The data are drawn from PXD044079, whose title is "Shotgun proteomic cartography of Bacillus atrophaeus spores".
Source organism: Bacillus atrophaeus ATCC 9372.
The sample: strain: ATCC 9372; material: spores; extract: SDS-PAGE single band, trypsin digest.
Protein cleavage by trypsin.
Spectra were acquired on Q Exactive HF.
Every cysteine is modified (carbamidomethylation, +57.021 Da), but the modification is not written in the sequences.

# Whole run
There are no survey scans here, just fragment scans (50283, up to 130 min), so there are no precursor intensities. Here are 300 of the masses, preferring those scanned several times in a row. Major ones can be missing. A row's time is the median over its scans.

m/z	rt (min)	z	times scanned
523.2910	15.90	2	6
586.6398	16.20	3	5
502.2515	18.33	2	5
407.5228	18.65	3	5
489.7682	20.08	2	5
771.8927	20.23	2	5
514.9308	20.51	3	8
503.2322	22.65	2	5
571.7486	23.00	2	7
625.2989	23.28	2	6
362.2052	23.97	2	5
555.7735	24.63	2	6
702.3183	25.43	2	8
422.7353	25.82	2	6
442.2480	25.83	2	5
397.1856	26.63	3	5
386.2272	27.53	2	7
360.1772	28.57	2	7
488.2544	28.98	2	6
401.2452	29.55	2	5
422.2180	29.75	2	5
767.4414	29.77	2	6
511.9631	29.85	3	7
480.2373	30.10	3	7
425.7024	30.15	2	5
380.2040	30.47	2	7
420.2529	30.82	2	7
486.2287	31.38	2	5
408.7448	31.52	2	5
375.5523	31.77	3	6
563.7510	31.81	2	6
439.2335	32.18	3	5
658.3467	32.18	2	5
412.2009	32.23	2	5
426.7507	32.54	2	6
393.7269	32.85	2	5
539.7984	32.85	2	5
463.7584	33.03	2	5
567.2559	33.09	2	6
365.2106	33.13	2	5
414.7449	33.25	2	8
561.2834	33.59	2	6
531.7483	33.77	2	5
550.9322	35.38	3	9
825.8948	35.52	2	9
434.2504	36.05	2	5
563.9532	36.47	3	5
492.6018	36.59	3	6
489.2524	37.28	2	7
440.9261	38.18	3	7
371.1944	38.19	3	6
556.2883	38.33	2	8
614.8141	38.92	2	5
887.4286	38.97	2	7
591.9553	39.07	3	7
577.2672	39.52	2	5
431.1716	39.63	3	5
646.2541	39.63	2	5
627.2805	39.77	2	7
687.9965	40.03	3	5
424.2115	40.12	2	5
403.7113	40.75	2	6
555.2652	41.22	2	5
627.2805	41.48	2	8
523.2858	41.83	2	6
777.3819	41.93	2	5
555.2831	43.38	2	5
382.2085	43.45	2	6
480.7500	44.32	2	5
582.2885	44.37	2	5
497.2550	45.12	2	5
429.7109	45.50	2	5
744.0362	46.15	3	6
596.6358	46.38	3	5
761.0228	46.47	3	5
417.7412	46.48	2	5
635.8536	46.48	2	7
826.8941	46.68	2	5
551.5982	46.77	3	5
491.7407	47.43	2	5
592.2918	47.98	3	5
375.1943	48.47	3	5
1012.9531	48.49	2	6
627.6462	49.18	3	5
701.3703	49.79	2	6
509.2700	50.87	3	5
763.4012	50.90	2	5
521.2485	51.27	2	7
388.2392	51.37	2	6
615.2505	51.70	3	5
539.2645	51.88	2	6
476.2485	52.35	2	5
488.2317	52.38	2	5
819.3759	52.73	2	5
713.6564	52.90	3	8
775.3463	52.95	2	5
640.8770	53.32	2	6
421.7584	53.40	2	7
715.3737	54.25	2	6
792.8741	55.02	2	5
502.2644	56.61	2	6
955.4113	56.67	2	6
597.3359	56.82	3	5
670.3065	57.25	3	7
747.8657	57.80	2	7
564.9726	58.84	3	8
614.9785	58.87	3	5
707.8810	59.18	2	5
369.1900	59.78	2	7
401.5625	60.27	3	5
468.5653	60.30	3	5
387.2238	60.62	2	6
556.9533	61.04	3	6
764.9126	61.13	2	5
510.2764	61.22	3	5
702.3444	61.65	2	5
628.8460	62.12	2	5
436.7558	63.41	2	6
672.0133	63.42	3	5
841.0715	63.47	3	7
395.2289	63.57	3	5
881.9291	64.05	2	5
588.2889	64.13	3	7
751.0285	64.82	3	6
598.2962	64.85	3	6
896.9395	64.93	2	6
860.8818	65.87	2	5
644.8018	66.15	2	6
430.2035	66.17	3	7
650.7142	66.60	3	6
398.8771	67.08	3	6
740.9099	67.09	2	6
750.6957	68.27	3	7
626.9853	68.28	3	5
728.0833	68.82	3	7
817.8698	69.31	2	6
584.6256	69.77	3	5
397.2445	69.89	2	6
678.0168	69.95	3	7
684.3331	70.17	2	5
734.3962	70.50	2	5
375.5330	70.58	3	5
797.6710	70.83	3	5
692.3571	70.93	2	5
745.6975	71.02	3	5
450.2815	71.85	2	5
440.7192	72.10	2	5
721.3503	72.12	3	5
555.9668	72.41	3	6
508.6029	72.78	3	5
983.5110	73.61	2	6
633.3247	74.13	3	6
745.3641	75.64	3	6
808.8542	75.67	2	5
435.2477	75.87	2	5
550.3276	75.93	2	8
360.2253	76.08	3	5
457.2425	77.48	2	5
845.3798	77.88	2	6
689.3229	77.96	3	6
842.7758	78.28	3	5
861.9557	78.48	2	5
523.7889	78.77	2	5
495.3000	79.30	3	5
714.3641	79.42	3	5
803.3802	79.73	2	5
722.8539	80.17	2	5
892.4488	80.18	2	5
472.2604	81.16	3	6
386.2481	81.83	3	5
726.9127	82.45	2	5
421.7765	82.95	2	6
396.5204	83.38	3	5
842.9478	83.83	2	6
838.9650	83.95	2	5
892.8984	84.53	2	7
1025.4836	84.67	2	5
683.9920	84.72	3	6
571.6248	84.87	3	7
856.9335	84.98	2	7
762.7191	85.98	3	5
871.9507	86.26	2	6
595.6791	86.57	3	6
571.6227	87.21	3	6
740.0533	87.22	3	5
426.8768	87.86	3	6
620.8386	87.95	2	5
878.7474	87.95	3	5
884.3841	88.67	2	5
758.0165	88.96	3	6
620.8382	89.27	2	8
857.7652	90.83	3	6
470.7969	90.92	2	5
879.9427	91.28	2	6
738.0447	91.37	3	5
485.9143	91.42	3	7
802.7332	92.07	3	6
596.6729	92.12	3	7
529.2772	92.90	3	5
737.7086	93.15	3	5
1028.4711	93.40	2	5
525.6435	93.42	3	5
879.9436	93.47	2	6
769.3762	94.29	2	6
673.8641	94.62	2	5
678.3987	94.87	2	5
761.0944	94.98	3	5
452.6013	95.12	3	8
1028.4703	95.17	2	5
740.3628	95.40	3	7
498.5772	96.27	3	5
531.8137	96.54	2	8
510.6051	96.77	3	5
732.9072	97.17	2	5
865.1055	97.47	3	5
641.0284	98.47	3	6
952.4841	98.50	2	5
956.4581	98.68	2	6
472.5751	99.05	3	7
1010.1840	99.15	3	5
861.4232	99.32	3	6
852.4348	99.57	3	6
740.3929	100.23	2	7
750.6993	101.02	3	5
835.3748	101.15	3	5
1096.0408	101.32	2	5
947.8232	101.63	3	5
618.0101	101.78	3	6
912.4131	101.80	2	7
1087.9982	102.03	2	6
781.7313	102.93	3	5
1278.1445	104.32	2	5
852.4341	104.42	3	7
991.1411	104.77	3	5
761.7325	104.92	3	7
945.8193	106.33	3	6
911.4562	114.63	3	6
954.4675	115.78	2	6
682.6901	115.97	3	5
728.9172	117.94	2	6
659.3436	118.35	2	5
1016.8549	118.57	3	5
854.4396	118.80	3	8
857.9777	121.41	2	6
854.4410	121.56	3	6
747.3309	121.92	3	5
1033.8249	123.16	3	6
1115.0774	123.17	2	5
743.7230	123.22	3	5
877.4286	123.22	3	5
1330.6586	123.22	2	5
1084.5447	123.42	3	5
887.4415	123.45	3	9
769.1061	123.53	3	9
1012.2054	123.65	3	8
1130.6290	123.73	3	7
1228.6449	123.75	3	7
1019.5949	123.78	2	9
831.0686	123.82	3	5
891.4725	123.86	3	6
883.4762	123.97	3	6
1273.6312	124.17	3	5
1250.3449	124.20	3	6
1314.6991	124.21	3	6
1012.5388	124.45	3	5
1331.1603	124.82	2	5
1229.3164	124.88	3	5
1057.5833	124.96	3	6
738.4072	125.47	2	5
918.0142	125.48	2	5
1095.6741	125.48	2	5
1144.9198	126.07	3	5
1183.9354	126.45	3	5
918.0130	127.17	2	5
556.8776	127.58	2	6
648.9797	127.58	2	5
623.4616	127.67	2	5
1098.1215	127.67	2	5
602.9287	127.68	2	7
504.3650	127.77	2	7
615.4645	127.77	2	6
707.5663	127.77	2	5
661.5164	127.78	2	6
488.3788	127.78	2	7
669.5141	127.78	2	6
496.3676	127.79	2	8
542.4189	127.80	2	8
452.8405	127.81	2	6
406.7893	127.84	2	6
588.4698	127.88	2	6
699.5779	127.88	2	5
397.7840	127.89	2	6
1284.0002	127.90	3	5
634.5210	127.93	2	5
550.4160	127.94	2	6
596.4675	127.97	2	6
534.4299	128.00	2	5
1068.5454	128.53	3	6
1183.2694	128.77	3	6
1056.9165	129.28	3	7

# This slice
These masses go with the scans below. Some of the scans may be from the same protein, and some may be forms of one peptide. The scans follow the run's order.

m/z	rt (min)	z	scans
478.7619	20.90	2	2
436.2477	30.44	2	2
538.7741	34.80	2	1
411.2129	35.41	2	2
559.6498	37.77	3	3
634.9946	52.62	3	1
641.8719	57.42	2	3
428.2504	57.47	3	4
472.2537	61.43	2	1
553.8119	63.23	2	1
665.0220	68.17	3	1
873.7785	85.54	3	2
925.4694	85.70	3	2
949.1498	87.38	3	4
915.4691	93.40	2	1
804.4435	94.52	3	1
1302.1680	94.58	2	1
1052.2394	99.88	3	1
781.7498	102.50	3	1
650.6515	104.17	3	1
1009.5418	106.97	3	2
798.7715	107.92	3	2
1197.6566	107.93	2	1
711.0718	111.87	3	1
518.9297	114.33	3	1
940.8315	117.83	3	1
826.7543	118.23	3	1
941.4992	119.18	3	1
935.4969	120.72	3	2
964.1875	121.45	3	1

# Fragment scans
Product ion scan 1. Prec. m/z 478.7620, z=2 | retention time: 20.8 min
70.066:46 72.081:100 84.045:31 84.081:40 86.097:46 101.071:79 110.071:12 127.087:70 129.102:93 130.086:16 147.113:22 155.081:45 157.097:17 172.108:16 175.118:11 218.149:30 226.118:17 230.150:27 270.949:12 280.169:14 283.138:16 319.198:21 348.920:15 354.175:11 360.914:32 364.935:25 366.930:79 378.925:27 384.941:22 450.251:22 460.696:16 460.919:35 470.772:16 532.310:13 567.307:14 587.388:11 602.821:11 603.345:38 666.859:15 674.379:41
Peptide call: GPQAANVTKA, confident
Protein: CspB (BATR1942_02145, A0ABN3Z6G6)
Assignments: P immonium at 70.066; V immonium at 72.081; Q-NH3 immonium at 84.045; K-NH3 immonium at 84.081; Q immonium at 101.071; a2 at 127.087; b2 at 155.081; y2 at 218.149; b3 at 283.138; y3 at 319.198; b4 at 354.175; y9^2+ at 450.251; y5 at 532.310; y6 at 603.345; y7 at 674.379

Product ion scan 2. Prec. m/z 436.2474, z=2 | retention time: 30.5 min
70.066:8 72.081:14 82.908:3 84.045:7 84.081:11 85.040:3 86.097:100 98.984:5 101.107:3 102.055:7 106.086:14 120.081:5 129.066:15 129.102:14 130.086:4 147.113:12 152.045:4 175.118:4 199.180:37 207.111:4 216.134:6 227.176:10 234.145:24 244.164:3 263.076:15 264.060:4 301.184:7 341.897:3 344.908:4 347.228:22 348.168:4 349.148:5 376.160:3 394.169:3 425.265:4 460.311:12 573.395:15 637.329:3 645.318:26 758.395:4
Peptide call: LLSEQGPK, confident
Protein: Transcriptional regulator (MarR family) protein (BATR1942_08700, A0ABM5LXL1)
Assignments: P immonium at 70.066; E-H2O immonium at 84.045; K-NH3 immonium at 84.081; L/I immonium at 86.097; K immonium at 101.107; E immonium at 102.055; y1-H2O at 129.102; y1-NH3 at 130.086; y1 at 147.113; a2 at 199.180; b2 at 227.176; y2 at 244.164; y3 at 301.184; y6 at 645.318; y7 at 758.395

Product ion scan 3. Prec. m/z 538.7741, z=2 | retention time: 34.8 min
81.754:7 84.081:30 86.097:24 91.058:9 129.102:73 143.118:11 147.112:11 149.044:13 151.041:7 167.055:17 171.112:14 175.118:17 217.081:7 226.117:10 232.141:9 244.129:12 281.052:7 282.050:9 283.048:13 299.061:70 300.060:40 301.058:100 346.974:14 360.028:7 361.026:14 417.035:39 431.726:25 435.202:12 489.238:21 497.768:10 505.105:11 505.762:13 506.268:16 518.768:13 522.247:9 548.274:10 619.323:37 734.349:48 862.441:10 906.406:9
Peptide call: VDKDALMER, confident
Protein: Adenylate kinase (adk, A0ABN3ZL80)
Assignments: K-NH3 immonium at 84.081; L/I immonium at 86.097; y1 at 175.118; y7^2+ at 431.726; y3 at 435.202; y8^2+ at 489.238; y5 at 619.323; y6 at 734.349; y7 at 862.441

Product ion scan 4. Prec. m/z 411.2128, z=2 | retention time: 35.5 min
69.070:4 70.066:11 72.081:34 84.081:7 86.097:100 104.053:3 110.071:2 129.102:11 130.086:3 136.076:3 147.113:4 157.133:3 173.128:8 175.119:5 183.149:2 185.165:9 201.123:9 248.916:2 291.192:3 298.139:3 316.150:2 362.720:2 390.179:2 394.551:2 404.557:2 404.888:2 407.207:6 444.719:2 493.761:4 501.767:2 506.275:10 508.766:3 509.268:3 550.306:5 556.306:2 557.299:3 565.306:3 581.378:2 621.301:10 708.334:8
Peptide call: ISDVMTR, confident
Protein: Inosine-5'-monophosphate dehydrogenase (guaB, A0ABM5M3C1)
Assignments: V immonium at 72.081; L/I immonium at 86.097; M immonium at 104.053; a2 at 173.128; y1 at 175.119; b2 at 201.123; b3-H2O at 298.139; b3 at 316.150; y3-NH3 at 390.179; y3 at 407.207; y4 at 506.275; y5 at 621.301; y6 at 708.334

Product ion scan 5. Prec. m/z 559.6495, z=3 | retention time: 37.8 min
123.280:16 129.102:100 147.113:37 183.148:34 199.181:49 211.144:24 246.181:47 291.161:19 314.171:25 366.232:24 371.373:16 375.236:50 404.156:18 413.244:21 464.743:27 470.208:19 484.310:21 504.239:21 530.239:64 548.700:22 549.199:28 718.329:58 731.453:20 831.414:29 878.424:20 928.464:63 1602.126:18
Peptide call: HKIEKLPLVDDQNK, fairly confident
Protein: Inosine-5'-monophosphate dehydrogenase (guaB, A0ABM5M3C1)
Assignments: y1-H2O at 129.102; y1 at 147.113; b6-H2O^2+ at 366.232; b6^2+ at 375.236; y8^2+ at 464.743; int. IEKL at 484.310; y4 at 504.239; y6 at 718.329; b6-H2O at 731.453; y7 at 831.414; y8 at 928.464

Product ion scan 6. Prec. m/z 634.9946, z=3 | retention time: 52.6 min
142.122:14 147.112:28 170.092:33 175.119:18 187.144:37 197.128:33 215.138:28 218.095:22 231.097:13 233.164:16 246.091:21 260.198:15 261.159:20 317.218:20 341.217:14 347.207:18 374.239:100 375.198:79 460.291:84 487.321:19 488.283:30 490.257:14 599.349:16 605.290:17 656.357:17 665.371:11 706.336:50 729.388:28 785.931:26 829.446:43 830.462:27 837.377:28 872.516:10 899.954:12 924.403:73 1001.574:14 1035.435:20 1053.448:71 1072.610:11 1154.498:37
Peptide call: NMSIEQQAEQVDKVKR, fairly confident
Protein: Inosine-5'-monophosphate dehydrogenase (guaB, A0ABM5M3C1)
Assignments: y1 at 175.119; a2 at 218.095; b2 at 246.091; y11-NH3^2+ at 656.357; y12^2+ at 729.388; y13^2+ at 785.931; y14^2+ at 829.446; y8 at 1001.574; y9 at 1072.610

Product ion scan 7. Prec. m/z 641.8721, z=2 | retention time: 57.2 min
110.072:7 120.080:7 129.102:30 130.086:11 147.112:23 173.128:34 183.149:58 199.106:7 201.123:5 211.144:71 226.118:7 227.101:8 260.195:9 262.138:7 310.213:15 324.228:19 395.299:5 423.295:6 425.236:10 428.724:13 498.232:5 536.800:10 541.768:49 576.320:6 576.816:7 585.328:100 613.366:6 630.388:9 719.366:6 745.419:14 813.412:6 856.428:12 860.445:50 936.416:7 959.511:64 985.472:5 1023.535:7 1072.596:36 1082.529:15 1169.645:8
Peptide call: LPLVDDQNKLK, confident
Protein: Inosine-5'-monophosphate dehydrogenase (guaB, A0ABM5M3C1)
Assignments: y1-H2O at 129.102; y1-NH3 at 130.086; y1 at 147.112; a2 at 183.149; b2 at 211.144; y2 at 260.195; int. PLV at 310.213; b3 at 324.228; a4 at 395.299; b4 at 423.295; int. PLVD at 425.236; y9^2+ at 536.800; y10-H2O^2+ at 576.320; y10-NH3^2+ at 576.816; y10^2+ at 585.328; y5-NH3 at 613.366; y5 at 630.388; y6 at 745.419; y7 at 860.445; y8 at 959.511; b9 at 1023.535; y9 at 1072.596; y10 at 1169.645

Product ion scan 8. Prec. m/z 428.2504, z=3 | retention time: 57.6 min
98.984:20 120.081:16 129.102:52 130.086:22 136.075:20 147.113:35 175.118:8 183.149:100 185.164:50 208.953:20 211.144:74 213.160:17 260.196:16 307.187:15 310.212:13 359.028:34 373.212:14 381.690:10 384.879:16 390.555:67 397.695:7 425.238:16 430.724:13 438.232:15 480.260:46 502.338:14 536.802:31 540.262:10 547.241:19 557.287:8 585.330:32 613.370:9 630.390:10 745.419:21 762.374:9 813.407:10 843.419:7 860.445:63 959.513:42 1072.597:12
The same neutral mass as scan 7, at another charge and at about the same time. Shared peaks include that scan's y2, y5, y6, y7, y8, y9, y9^2+ and y10^2+.
Peptide call: LPLVDDQNKLK, confident
Protein: Inosine-5'-monophosphate dehydrogenase (guaB, A0ABM5M3C1)
Assignments: y1-H2O at 129.102; y1-NH3 at 130.086; y1 at 147.113; a2 at 183.149; int. LV-CO at 185.164; b2 at 211.144; int. LV at 213.160; y2 at 260.196; y5-NH3^2+ at 307.187; int. PLV at 310.212; y6^2+ at 373.212; y10^3+ at 390.555; int. PLVD at 425.238; y7^2+ at 430.724; y8^2+ at 480.260; y4 at 502.338; y9^2+ at 536.802; int. PLVDD at 540.262; y10^2+ at 585.330; y5-NH3 at 613.370; y5 at 630.390; y6 at 745.419; y7-NH3 at 843.419; y7 at 860.445; y8 at 959.513; y9 at 1072.597

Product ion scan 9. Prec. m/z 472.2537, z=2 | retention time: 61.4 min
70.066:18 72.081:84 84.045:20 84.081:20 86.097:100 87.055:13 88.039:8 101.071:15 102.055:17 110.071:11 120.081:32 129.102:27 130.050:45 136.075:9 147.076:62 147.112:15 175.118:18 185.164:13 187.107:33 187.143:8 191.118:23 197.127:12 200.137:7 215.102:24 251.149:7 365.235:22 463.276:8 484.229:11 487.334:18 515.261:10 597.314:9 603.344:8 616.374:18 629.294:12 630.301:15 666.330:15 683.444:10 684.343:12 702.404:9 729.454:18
Peptide call: AFQHISLQ, confident
Protein: Adenine deaminase (ade, A0ABM5LVW2)
Assignments: Q-NH3 immonium at 84.045; L/I immonium at 86.097; Q immonium at 101.071; H immonium at 110.071; F immonium at 120.081; y1-NH3 at 130.050; y1 at 147.076; a2 at 191.118; b4 at 484.229; b5 at 597.314; b6-H2O at 666.330; b6 at 684.343

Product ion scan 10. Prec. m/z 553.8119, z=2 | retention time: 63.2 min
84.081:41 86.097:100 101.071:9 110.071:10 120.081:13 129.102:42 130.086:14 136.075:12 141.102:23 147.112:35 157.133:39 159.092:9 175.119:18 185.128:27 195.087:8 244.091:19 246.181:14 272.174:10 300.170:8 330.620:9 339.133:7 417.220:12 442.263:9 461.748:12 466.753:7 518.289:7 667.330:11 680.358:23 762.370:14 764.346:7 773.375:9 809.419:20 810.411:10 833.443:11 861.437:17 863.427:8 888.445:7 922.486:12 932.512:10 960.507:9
Peptide call: ALIEAGANVVK + a sodium ion in place of a proton (+21.982 Da) (site open), fairly confident
Protein: Inosine-5'-monophosphate dehydrogenase (guaB, A0ABM5M3C1)
Assignments: K-NH3 immonium at 84.081; L/I immonium at 86.097; y1-H2O at 129.102; y1-NH3 at 130.086; y1 at 147.112; a2 at 157.133; b2 at 185.128; y2 at 246.181; y4-NH3 at 442.263; y9^2+ at 461.748; y10^2+ at 518.289; b8 at 762.370; y8 at 809.419; a9 at 833.443; b9 at 861.437; y9 at 922.486; a10 at 932.512; b10 at 960.507

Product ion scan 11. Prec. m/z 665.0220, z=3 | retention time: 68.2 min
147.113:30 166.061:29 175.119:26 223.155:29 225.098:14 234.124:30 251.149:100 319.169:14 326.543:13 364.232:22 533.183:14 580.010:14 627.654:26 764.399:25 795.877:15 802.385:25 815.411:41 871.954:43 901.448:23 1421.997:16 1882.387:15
Peptide call: IHITEAGEKIVEHFNQK, fairly confident
Protein: Transcriptional regulator (MarR family) protein (BATR1942_08700, A0ABM5LXL1)
Assignments: y1 at 147.113; a2 at 223.155; b2 at 251.149; b3 at 364.232; y6 at 802.385; y14^2+ at 815.411; y15^2+ at 871.954; y7 at 901.448

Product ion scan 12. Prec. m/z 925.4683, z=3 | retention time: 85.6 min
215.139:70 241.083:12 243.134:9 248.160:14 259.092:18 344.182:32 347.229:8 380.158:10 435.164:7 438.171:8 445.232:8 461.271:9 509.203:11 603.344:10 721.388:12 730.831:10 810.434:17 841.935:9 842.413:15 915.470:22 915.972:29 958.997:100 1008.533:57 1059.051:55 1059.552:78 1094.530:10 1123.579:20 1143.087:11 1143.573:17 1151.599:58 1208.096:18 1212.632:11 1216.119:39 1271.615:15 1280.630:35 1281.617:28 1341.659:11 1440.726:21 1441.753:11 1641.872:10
Peptide call: TLEEGQTVSFEIVEGNRGPQAANVTK, confident
Protein: CspB (BATR1942_02145, A0ABN3Z6G6)
Assignments: b2 at 215.139; int. EE-H2O at 241.083; int. LE at 243.134; y2 at 248.160; int. EE at 259.092; b3 at 344.182; y3 at 347.229; y4 at 461.271; y6 at 603.344; y8-H2O at 810.434; y16^2+ at 841.935; y17^2+ at 915.470; y17^2+ M+1 at 915.972; y18^2+ at 958.997; y19^2+ at 1008.533; y20^2+ at 1059.051; y20^2+ M+1 at 1059.552; y22-NH3^2+ at 1143.087; y22^2+ at 1151.599; y12 at 1212.632; y23^2+ at 1216.119; y24-H2O^2+ at 1271.615; y24^2+ at 1280.630

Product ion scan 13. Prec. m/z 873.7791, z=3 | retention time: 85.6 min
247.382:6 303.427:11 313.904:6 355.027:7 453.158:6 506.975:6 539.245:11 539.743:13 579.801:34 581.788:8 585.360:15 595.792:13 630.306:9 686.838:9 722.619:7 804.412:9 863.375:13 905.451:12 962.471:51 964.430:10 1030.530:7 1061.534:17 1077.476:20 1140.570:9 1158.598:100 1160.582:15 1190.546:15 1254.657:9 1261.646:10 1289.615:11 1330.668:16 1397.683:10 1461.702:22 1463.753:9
Peptide call: ISDVM(ox)TREELVTAPVGTTLDQAEK, fairly confident
Protein: Inosine-5'-monophosphate dehydrogenase (guaB, A0ABM5M3C1)
Assignments: b9^2+ at 539.245; b9^2+ M+1 at 539.743; y11^2+ at 579.801; b10^2+ at 595.792; b12-H2O^2+ at 686.838; y7 at 804.412; y8 at 905.451; y9 at 962.471; y10 at 1061.534; b9 at 1077.476; y11-H2O at 1140.570; y11 at 1158.598; b10 at 1190.546; b11 at 1289.615; y13 at 1330.668; b13 at 1461.702

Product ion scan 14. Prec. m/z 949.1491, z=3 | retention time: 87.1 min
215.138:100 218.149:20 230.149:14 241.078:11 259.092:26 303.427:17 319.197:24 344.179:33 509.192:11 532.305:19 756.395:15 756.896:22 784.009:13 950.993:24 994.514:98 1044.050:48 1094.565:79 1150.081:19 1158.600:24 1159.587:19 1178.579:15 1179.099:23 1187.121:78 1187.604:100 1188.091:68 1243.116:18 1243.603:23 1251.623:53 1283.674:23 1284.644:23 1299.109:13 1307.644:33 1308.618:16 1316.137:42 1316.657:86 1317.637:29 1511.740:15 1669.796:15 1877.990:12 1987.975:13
Against scan 12, the neutral mass is about 71.04 Da heavier. Shared peaks include scan 12's b2 and b3. Moved by the same mass, divided by the ion's charge: that scan's y2 to 319.197 (y3 here), y4 to 532.305 (y5 here), y12 to 1283.674 (y13 here), y17^2+ to 950.993 (y18^2+ here), y18^2+ to 994.514 (y19^2+ here).
Peptide call: TLEEGQTVSFEIVEGNRGPQAANVTKA, confident
Protein: CspB (BATR1942_02145, A0ABN3Z6G6)
Assignments: b2 at 215.138; y2 at 218.149; int. TK at 230.149; int. EE at 259.092; y3 at 319.197; b3 at 344.179; y5 at 532.305; y15^2+ at 756.395; y15^2+ M+1 at 756.896; y18^2+ at 950.993; y19^2+ at 994.514; y20^2+ at 1044.050; y21^2+ at 1094.565; y22-NH3^2+ at 1150.081; y22^2+ at 1158.600; y23-NH3^2+ at 1178.579; y23^2+ at 1187.121; y24-NH3^2+ at 1243.116; y24^2+ at 1251.623; y13 at 1283.674; y25-NH3^2+ at 1307.644; y25^2+ at 1316.137; b12-H2O at 1316.657; b12-NH3 at 1317.637

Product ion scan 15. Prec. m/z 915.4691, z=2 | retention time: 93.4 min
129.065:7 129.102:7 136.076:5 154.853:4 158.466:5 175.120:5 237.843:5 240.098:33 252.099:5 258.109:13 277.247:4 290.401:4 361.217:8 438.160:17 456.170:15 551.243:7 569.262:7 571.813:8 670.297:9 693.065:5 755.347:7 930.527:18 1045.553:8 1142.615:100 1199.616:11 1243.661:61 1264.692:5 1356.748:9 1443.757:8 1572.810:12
Peptide call: EQESITPDQSLLQSVR, confident
Protein: Adenine deaminase (ade, A0ABM5LVW2)
Assignments: y1 at 175.120; b2-H2O at 240.098; b2 at 258.109; y3 at 361.217; b4-H2O at 456.170; b5-H2O at 569.262; y10^2+ at 571.813; b6-H2O at 670.297; y8 at 930.527; y9 at 1045.553; y10 at 1142.615; y11 at 1243.661; y12 at 1356.748; y13 at 1443.757; y14 at 1572.810

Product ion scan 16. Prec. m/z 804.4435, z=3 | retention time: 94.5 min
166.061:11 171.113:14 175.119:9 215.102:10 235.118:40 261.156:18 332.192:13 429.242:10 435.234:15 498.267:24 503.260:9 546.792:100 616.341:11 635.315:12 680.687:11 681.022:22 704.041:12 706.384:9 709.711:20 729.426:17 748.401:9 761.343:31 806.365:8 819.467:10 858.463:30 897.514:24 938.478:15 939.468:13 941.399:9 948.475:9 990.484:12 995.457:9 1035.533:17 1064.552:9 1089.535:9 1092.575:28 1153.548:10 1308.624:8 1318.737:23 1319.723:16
Peptide call: AVLPHGVTTIITDPHEIANVAGGK as its M+1 isotope, fairly confident
Protein: Adenine deaminase (ade, A0ABM5LVW2)
Assignments: b2 at 171.113; int. PH at 235.118; y3 at 261.156; y4 at 332.192; y10^2+ at 498.267; y11^2+ at 546.792; y7 at 616.341; y21^3+ at 709.711; y8 at 729.426; y9 at 858.463; y11 at 1092.575; b13 at 1318.737

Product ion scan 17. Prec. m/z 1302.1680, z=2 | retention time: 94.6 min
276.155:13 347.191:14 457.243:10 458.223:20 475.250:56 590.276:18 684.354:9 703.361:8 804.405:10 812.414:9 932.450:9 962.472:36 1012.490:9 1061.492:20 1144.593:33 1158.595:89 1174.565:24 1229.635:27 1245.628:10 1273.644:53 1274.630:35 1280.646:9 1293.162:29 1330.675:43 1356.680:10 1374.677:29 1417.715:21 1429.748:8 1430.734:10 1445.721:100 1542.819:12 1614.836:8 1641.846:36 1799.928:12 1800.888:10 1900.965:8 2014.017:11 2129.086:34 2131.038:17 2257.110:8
Relative to scan 13, the neutral mass is about 15.99 Da lighter. Shared peaks include that scan's y7, y9, y11 and y13. Shifted by that mass: scan 13's b9 to 1061.492, b10 to 1174.565, b11 to 1273.644, b13 to 1445.721.
Peptide call: ISDVMTREELVTAPVGTTLDQAEK, confident
Protein: Inosine-5'-monophosphate dehydrogenase (guaB, A0ABM5M3C1)
Assignments: y2 at 276.155; y3 at 347.191; y4-H2O at 457.243; y4-NH3 at 458.223; y4 at 475.250; y5 at 590.276; y6 at 703.361; y7 at 804.405; b15-H2O^2+ at 812.414; b8 at 932.450; y9 at 962.472; b9 at 1061.492; y21^2+ at 1144.593; y11 at 1158.595; b10 at 1174.565; y12 at 1229.635; y23^2+ at 1245.628; b11 at 1273.644; precursor-H2O^2+ at 1293.162; y13 at 1330.675; b12-H2O at 1356.680; b12 at 1374.677; y14 at 1429.748; b13 at 1445.721; y15 at 1542.819; b15 at 1641.846; b17 at 1799.928; y17 at 1800.888; b18 at 1900.965; b19 at 2014.017; b20 at 2129.086; b21 at 2257.110

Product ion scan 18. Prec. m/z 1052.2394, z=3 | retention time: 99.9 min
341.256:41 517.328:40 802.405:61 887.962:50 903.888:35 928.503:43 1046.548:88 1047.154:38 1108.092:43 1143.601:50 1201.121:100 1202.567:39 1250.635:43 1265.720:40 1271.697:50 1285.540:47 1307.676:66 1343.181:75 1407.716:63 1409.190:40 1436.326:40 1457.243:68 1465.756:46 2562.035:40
Peptide call: KLVEANVDAIVIDTAHGHSQGVLNTVANIR, fairly confident
Protein: Inosine-5'-monophosphate dehydrogenase (guaB, A0ABM5M3C1)
Assignments: b3 at 341.256; y17^2+ at 887.962; precursor-NH3^3+ at 1046.548; y21^2+ at 1108.092; y22^2+ at 1143.601; y23^2+ at 1201.121; y12 at 1271.697; y25^2+ at 1307.676; y27^2+ at 1407.716; y28^2+ at 1457.243

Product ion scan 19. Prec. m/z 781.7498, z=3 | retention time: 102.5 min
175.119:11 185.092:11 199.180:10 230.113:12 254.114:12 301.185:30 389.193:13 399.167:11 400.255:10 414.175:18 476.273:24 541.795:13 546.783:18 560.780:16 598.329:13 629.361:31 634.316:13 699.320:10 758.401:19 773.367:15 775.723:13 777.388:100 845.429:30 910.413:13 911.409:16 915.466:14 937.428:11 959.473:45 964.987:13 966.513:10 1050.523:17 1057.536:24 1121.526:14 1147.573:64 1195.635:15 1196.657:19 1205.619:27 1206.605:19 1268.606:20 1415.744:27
Peptide call: KTPLNIHFMLPSSVPAASFER as its M+1 isotope, fairly confident
Protein: Adenine deaminase (ade, A0ABM5LVW2)
Assignments: y1 at 175.119; int. AAS at 230.113; y7^2+ at 389.193; b8^2+ at 476.273; b9^2+ at 541.795; b10^2+ at 598.329; y7 at 777.388; y10 at 1050.523; y11 at 1147.573

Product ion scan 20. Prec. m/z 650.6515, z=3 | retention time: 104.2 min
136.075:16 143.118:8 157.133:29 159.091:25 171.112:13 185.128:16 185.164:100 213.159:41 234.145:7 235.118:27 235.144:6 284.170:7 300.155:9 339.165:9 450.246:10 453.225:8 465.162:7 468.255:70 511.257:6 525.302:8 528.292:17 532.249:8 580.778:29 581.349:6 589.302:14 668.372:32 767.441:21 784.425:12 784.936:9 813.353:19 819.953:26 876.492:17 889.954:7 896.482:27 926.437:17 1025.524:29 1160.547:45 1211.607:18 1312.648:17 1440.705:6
Peptide call: IVEDYGIPHISTGDMFR, fairly confident
Protein: Adenylate kinase (adk, A0ABN3ZL80)
Assignments: Y immonium at 136.075; a2 at 185.164; b2 at 213.159; y3 at 453.225; int. EDYG at 465.162; y9^2+ at 532.249; y10^2+ at 580.778; y7 at 813.353; y8 at 926.437; y10 at 1160.547; y12-H2O at 1312.648

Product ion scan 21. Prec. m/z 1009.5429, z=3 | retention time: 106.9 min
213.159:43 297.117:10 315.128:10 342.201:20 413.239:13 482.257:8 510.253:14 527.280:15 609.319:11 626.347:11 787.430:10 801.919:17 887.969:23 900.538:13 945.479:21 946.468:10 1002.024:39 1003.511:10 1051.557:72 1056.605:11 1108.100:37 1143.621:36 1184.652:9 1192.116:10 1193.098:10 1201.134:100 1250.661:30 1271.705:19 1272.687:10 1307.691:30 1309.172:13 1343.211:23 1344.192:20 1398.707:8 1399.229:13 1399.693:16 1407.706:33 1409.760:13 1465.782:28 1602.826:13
Against scan 18, this peptide measures about 128.09 Da lighter. Recurring here: that scan's y12, y17^2+, y21^2+, y22^2+, y23^2+, y25^2+ and y27^2+. Shifted by that mass: that scan's b3 to 213.159 (b2 here).
Peptide call: LVEANVDAIVIDTAHGHSQGVLNTVANIR, confident
Protein: Inosine-5'-monophosphate dehydrogenase (guaB, A0ABM5M3C1)
Assignments: b2 at 213.159; int. EAN-H2O at 297.117; int. EAN at 315.128; b3 at 342.201; b4 at 413.239; b5-NH3 at 510.253; b5 at 527.280; b6-NH3 at 609.319; b6 at 626.347; y7 at 787.430; y15^2+ at 801.919; y17^2+ at 887.969; y8 at 900.538; y18^2+ at 945.479; y19^2+ at 1002.024; y20^2+ at 1051.557; y10 at 1056.605; y21^2+ at 1108.100; y22^2+ at 1143.621; y11 at 1184.652; y23-H2O^2+ at 1192.116; y23^2+ at 1201.134; y24^2+ at 1250.661; y12 at 1271.705; y25^2+ at 1307.691; y26^2+ at 1343.211; y27-H2O^2+ at 1398.707; y27-NH3^2+ at 1399.229; y27^2+ at 1407.706; y14 at 1465.782; y15 at 1602.826

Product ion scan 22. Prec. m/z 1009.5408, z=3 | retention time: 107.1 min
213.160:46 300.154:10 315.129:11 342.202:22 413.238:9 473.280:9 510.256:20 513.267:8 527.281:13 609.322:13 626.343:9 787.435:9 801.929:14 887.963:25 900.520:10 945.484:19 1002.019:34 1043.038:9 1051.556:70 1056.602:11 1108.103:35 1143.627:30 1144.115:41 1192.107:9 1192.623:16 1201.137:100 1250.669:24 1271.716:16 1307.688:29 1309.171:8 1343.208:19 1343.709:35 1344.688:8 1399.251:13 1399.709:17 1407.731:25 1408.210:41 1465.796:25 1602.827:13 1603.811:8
The same precursor as scan 21 and at about the same time. The peaks in common include scan 21's y20^2+, y21^2+, y22^2+, y23^2+, y24^2+, y25^2+, y26^2+ and y27^2+.
Peptide call: LVEANVDAIVIDTAHGHSQGVLNTVANIR, confident
Protein: Inosine-5'-monophosphate dehydrogenase (guaB, A0ABM5M3C1)
Assignments: b2 at 213.160; int. VEA at 300.154; int. EAN at 315.129; b3 at 342.202; b4 at 413.238; y4 at 473.280; b5-NH3 at 510.256; b5 at 527.281; b6-NH3 at 609.322; b6 at 626.343; y7 at 787.435; y15^2+ at 801.929; y17^2+ at 887.963; y8 at 900.520; y18^2+ at 945.484; y19^2+ at 1002.019; y20-NH3^2+ at 1043.038; y20^2+ at 1051.556; y10 at 1056.602; y21^2+ at 1108.103; y22^2+ at 1143.627; y23-H2O^2+ at 1192.107; y23-NH3^2+ at 1192.623; y23^2+ at 1201.137; y24^2+ at 1250.669; y12 at 1271.716; y25^2+ at 1307.688; y26^2+ at 1343.208; y26^2+ M+1 at 1343.709; y27^2+ at 1407.731; y14 at 1465.796; y15 at 1602.827

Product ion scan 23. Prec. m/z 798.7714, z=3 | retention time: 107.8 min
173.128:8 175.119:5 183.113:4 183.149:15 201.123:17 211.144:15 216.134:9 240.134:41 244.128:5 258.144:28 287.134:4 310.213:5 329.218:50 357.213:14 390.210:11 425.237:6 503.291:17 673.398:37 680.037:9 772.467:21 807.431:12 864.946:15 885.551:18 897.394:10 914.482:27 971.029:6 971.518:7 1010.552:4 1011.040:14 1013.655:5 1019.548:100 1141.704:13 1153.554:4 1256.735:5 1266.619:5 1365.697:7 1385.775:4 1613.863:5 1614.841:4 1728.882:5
Peptide call: ISGVPIVDNNEDQKLVGIITNR, confident
Protein: Inosine-5'-monophosphate dehydrogenase (guaB, A0ABM5M3C1)
Assignments: a2 at 173.128; y1 at 175.119; b2-H2O at 183.113; int. PI-CO at 183.149; b2 at 201.123; int. PI at 211.144; b3-H2O at 240.134; int. SGV at 244.128; b3 at 258.144; int. VPI at 310.213; a4 at 329.218; b4 at 357.213; y3 at 390.210; int. PIVD at 425.237; y4 at 503.291; y6 at 673.398; y7 at 772.467; y14^2+ at 807.431; y15^2+ at 864.946; y8 at 885.551; y16^2+ at 914.482; y17^2+ at 971.029; y18-H2O^2+ at 1010.552; y18-NH3^2+ at 1011.040; y9 at 1013.655; y18^2+ at 1019.548; y10 at 1141.704; y11 at 1256.735; y12 at 1385.775; y14 at 1613.863; y15 at 1728.882

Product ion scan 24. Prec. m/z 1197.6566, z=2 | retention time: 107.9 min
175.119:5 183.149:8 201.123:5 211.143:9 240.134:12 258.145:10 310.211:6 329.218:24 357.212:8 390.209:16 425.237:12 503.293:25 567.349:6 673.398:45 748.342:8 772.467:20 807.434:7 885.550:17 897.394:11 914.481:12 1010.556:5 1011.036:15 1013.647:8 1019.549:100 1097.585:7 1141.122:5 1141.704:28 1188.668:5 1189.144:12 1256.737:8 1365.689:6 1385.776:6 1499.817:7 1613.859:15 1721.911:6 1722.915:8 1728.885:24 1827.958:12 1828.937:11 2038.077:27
Same neutral mass as scan 23, in a different charge state and at about the same time. Recurring here: scan 23's y10, y11, y12, y14, y14^2+, y15, y16^2+ and y18^2+.
Peptide call: ISGVPIVDNNEDQKLVGIITNR, confident
Protein: Inosine-5'-monophosphate dehydrogenase (guaB, A0ABM5M3C1)
Assignments: y1 at 175.119; int. PI-CO at 183.149; b2 at 201.123; int. PI at 211.143; b3-H2O at 240.134; b3 at 258.145; int. VPI at 310.211; a4 at 329.218; b4 at 357.212; y3 at 390.209; int. PIVD at 425.237; y4 at 503.293; b6 at 567.349; y6 at 673.398; y7 at 772.467; y14^2+ at 807.434; y8 at 885.550; y16^2+ at 914.481; y18-NH3^2+ at 1011.036; y9 at 1013.647; y18^2+ at 1019.549; y20^2+ at 1097.585; y10 at 1141.704; precursor-NH3^2+ at 1189.144; y11 at 1256.737; y12 at 1385.776; y13 at 1499.817; y14 at 1613.859; b16 at 1721.911; b16 M+1 at 1722.915; y15 at 1728.885; y16 at 1827.958; y18 at 2038.077

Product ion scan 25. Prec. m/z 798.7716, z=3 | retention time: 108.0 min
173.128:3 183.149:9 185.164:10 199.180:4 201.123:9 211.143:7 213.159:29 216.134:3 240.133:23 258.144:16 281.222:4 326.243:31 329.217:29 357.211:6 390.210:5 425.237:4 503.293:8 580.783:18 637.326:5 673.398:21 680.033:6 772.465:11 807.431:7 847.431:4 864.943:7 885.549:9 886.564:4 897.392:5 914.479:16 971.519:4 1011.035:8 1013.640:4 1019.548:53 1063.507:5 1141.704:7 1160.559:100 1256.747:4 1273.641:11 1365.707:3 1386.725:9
Same precursor as scan 23 and at about the same time. The peaks in common include that scan's y7, y8, y9, y10, y14^2+, y15^2+, y16^2+ and y18^2+.
Peptide call: ISGVPIVDNNEDQKLVGIITNR, confident
Protein: Inosine-5'-monophosphate dehydrogenase (guaB, A0ABM5M3C1)
Assignments: a2 at 173.128; int. PI-CO at 183.149; int. IV-CO at 185.164; b2 at 201.123; int. PI at 211.143; int. IV at 213.159; b3-H2O at 240.133; b3 at 258.144; a4 at 329.217; b4 at 357.211; y3 at 390.210; int. PIVD at 425.237; y4 at 503.293; y6 at 673.398; y7 at 772.465; y14^2+ at 807.431; y15^2+ at 864.943; y8 at 885.549; y16^2+ at 914.479; y18-NH3^2+ at 1011.035; y9 at 1013.640; y18^2+ at 1019.548; y10 at 1141.704

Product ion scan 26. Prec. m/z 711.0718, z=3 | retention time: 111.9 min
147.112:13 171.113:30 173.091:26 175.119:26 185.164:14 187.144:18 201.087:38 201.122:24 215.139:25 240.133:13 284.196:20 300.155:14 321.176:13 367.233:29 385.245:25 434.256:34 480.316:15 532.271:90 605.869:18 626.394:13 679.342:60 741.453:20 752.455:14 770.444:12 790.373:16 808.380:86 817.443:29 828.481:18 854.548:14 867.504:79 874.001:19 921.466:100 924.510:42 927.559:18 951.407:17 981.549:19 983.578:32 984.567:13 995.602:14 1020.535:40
Peptide call: GLITIKDIEKVIEFPNSSK, confident
Protein: Inosine-5'-monophosphate dehydrogenase (guaB, A0ABM5M3C1)
Assignments: y1 at 147.112; b2 at 171.113; int. IT-CO at 187.144; int. IT at 215.139; b3 at 284.196; y3 at 321.176; b4-H2O at 367.233; b4 at 385.245; b5-H2O at 480.316; y5 at 532.271; b11^2+ at 605.869; y6 at 679.342; b7 at 741.453; y7-H2O at 790.373; y7 at 808.380; y14^2+ at 817.443; y8 at 921.466; y16^2+ at 924.510; b9 at 983.578; y9 at 1020.535

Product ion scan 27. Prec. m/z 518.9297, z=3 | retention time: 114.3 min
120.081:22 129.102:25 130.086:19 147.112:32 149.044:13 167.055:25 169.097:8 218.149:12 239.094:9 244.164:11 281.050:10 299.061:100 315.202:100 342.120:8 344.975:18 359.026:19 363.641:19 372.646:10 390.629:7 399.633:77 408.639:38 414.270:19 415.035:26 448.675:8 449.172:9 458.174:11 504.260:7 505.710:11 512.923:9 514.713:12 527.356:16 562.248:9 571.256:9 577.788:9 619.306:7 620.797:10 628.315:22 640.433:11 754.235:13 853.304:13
Peptide call: EGLTFDDVLLVPAK and a calcium ion in place of two protons (+37.947 Da), position not fixed by the fragments, fairly confident
Protein: Inosine-5'-monophosphate dehydrogenase (guaB, A0ABM5M3C1)
Assignments: F immonium at 120.081; y1-H2O at 129.102; y1-NH3 at 130.086; y1 at 147.112; y2 at 218.149; y3 at 315.202; y4 at 414.270; y9^2+ at 504.260; precursor-H2O^3+ at 512.923; y5 at 527.356; y10^2+ at 577.788; y11-H2O^2+ at 619.306; y11^2+ at 628.315; y6 at 640.433

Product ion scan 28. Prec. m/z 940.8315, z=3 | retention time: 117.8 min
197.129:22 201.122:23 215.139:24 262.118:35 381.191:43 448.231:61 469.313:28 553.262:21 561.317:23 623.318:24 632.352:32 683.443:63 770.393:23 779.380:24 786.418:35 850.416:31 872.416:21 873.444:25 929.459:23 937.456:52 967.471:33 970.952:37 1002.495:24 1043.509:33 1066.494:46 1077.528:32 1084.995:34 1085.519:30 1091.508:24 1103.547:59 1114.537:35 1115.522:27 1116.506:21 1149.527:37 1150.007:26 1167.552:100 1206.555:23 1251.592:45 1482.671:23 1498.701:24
Peptide call: TLKLNIPVISAGMDTVTESAM(ox)AIAMAR, fairly confident
Protein: Inosine-5'-monophosphate dehydrogenase (guaB, A0ABM5M3C1)
Assignments: b2-H2O at 197.129; int. IS at 201.122; b2 at 215.139; y4 at 448.231; int. LKLN at 469.313; y5 at 561.317; y6 at 632.352; b6 at 683.443; y7 at 779.380; y8 at 850.416; y9 at 937.456; y10-CH4SO at 1002.495; y10 at 1066.494; y11-CH4SO at 1103.547; y11-H2O at 1149.527; y11 at 1167.552; y14 at 1482.671

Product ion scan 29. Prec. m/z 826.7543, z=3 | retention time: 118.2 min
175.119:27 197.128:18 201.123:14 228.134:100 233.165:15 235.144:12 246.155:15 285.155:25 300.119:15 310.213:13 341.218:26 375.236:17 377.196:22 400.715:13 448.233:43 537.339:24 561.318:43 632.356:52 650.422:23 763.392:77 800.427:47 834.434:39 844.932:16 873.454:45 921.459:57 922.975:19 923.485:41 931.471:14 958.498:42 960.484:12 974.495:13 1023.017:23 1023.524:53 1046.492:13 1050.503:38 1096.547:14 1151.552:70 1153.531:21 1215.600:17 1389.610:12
Against scan 28, this peptide measures about 342.23 Da lighter. Shared peaks include scan 28's y4, y5 and y6. Shifted by that mass: scan 28's b6 to 341.218 (b3 here).
Peptide call: LNIPVISAGM(ox)DTVTESAMAIAMAR, confident
Protein: Inosine-5'-monophosphate dehydrogenase (guaB, A0ABM5M3C1)
Assignments: y1 at 175.119; int. PV at 197.128; int. IS at 201.123; b2 at 228.134; y2 at 246.155; int. IPV at 310.213; b3 at 341.218; y3 at 377.196; y4 at 448.233; b5 at 537.339; y5 at 561.318; y6 at 632.356; b6 at 650.422; y7 at 763.392; y8 at 834.434; y9 at 921.459; y10 at 1050.503; y11 at 1151.552

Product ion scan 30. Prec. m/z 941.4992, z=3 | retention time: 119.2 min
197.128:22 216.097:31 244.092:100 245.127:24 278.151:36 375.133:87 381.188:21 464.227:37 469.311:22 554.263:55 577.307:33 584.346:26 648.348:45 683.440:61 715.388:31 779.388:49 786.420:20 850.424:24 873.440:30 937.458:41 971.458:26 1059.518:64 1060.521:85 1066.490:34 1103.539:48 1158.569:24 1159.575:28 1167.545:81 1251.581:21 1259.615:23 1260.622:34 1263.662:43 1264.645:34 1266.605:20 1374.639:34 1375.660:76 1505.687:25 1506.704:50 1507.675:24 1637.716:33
Peptide call: TLKLNIPVISAGMDTVTESAMAIAM(ox)AR as its M+2 isotope, fairly confident
Protein: Inosine-5'-monophosphate dehydrogenase (guaB, A0ABM5M3C1)
Assignments: b2-H2O at 197.128; int. SAG at 216.097; int. AGMD at 375.133; y4 at 464.227; int. LKLN at 469.311; y5 at 577.307; y6-CH4SO at 584.346; y6 at 648.348; b6 at 683.440; y7-CH4SO at 715.388; y7 at 779.388; y8 at 850.424; y9 at 937.458; y19^2+ at 971.458; y21-H2O^2+ at 1060.521; y10 at 1066.490; y11 at 1167.545; y12 at 1266.605

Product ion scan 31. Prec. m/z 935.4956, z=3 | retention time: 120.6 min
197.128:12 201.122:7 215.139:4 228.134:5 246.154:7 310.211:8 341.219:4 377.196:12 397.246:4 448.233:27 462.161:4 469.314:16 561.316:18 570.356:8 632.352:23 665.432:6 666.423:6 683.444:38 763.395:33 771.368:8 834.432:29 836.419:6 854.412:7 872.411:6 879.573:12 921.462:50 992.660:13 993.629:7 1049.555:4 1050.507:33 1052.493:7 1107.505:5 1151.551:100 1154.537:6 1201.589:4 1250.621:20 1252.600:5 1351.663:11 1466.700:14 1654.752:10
Relative to scan 28, the neutral mass is about 16.01 Da lighter. The peaks in common include that scan's b2, b6, y4, y5 and y6. Moved by the same mass: scan 28's y9 to 921.462, y10 to 1050.507, y11 to 1151.551.
Peptide call: TLKLNIPVISAGMDTVTESAMAIAMAR, confident
Protein: Inosine-5'-monophosphate dehydrogenase (guaB, A0ABM5M3C1)
Assignments: b2-H2O at 197.128; int. IS at 201.122; b2 at 215.139; int. LN at 228.134; y2 at 246.154; int. IPV at 310.211; int. LNI at 341.219; y3 at 377.196; int. PVIS at 397.246; y4 at 448.233; int. LKLN at 469.314; y5 at 561.316; b5 at 570.356; y6 at 632.352; b6-H2O at 665.432; b6-NH3 at 666.423; b6 at 683.444; y7 at 763.395; y8 at 834.432; b8 at 879.573; y9 at 921.462; b9 at 992.660; y10 at 1050.507; y11 at 1151.551; y12 at 1250.621; y13 at 1351.663; y14 at 1466.700; y16 at 1654.752

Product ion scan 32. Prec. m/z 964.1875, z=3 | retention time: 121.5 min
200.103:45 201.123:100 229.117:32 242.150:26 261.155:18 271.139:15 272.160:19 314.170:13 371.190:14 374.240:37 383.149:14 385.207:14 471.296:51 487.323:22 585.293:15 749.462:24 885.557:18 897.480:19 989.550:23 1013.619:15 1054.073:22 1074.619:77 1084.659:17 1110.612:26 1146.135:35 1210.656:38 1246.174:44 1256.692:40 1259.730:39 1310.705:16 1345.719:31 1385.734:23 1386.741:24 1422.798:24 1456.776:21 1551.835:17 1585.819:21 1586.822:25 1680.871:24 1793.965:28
Peptide call: TVAQAEALEAILEEYGKPIDYVINIK, confident
Protein: Adenylate kinase (adk, A0ABN3ZL80)
Assignments: int. AQ at 200.103; b2 at 201.123; int. ID at 229.117; int. AQA at 271.139; b3 at 272.160; int. EAL at 314.170; y3 at 374.240; int. AEAL at 385.207; y4 at 487.323; y6 at 749.462; y15^2+ at 897.480; y17^2+ at 989.550; y18^2+ at 1054.073; y9 at 1074.619; y19^2+ at 1110.612; y20^2+ at 1146.135; b12 at 1210.656; y22^2+ at 1246.174; y11 at 1259.730; y24^2+ at 1345.719; y25-NH3^2+ at 1386.741; y12 at 1422.798; y13 at 1551.835; y14 at 1680.871; y15 at 1793.965
Probably co-isolated: VAAVEAEGDAQTGINIVLR, charge 2, m/z 963.52; its peaks: b3 at 242.150; y8 at 885.557; y12 at 1256.692; y13 at 1385.734; y14 at 1456.776; y15 at 1585.819

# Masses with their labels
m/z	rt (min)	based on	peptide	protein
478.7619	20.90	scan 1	GPQAANVTKA	CspB (A0ABN3Z6G6)
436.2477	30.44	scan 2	LLSEQGPK	Transcriptional regulator (MarR family) protein (A0ABM5LXL1)
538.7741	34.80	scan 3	VDKDALMER	adk
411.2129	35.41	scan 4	ISDVMTR	guaB
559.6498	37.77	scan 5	HKIEKLPLVDDQNK	guaB
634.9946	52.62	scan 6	NMSIEQQAEQVDKVKR	guaB
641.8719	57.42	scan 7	LPLVDDQNKLK	guaB
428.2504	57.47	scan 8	LPLVDDQNKLK	guaB
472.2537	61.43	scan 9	AFQHISLQ	ade
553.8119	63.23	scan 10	ALIEAGANVVK and a sodium ion in place of a proton (+21.982 Da), position not fixed by the fragments	guaB
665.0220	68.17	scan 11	IHITEAGEKIVEHFNQK	Transcriptional regulator (MarR family) protein (A0ABM5LXL1)
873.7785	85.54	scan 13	ISDVM(ox)TREELVTAPVGTTLDQAEK	guaB
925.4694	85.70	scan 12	TLEEGQTVSFEIVEGNRGPQAANVTK	CspB (A0ABN3Z6G6)
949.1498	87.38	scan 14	TLEEGQTVSFEIVEGNRGPQAANVTKA	CspB (A0ABN3Z6G6)
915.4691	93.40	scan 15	EQESITPDQSLLQSVR	ade
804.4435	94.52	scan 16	AVLPHGVTTIITDPHEIANVAGGK as its M+1 isotope	ade
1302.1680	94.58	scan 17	ISDVMTREELVTAPVGTTLDQAEK	guaB
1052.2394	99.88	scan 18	KLVEANVDAIVIDTAHGHSQGVLNTVANIR	guaB
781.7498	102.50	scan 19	KTPLNIHFMLPSSVPAASFER as its M+1 isotope	ade
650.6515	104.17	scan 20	IVEDYGIPHISTGDMFR	adk
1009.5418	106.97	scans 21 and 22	LVEANVDAIVIDTAHGHSQGVLNTVANIR	guaB
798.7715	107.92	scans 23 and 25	ISGVPIVDNNEDQKLVGIITNR	guaB
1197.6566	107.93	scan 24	ISGVPIVDNNEDQKLVGIITNR	guaB
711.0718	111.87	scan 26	GLITIKDIEKVIEFPNSSK	guaB
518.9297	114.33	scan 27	EGLTFDDVLLVPAK, carrying a calcium ion in place of two protons (+37.947 Da) at an undetermined site	guaB
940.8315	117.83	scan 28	TLKLNIPVISAGMDTVTESAM(ox)AIAMAR	guaB
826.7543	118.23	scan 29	LNIPVISAGM(ox)DTVTESAMAIAMAR	guaB
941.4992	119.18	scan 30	TLKLNIPVISAGMDTVTESAMAIAM(ox)AR as its M+2 isotope	guaB
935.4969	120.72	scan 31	TLKLNIPVISAGMDTVTESAMAIAMAR	guaB
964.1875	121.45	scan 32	TVAQAEALEAILEEYGKPIDYVINIK	adk

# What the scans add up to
- Scans 1, 12 and 14: 3 peptides of CspB (BATR1942_02145, A0ABN3Z6G6). These scans cover residues 40-66 of its 66 residues.
- Scans 2 and 11: 2 peptides of Transcriptional regulator (MarR family) protein (BATR1942_08700, A0ABM5LXL1). These scans cover residues 44-51 and 94-110 of its 141 residues.
- Scans 3, 20 and 32: 3 peptides of Adenylate kinase (adk, A0ABN3ZL80). These scans cover residues 20-36 and 89-123 of its 217 residues.
- Scans 4, 5, 6, 7, 8, 10, 13, 17, 18, 21, 22, 23, 24, 25, 26, 27, 28, 29, 30 and 31: 13 peptides of Inosine-5'-monophosphate dehydrogenase (guaB, A0ABM5M3C1). These scans cover residues 9-22, 39-65, 75-90, 120-141, 153-176, 181-215, 239-268 and 289-299 of its 488 residues.
- Scans 9, 15, 16 and 19: 4 peptides of Adenine deaminase (ade, A0ABM5LVW2). These scans cover residues 91-114, 125-145, 360-375 and 568-575 of its 575 residues.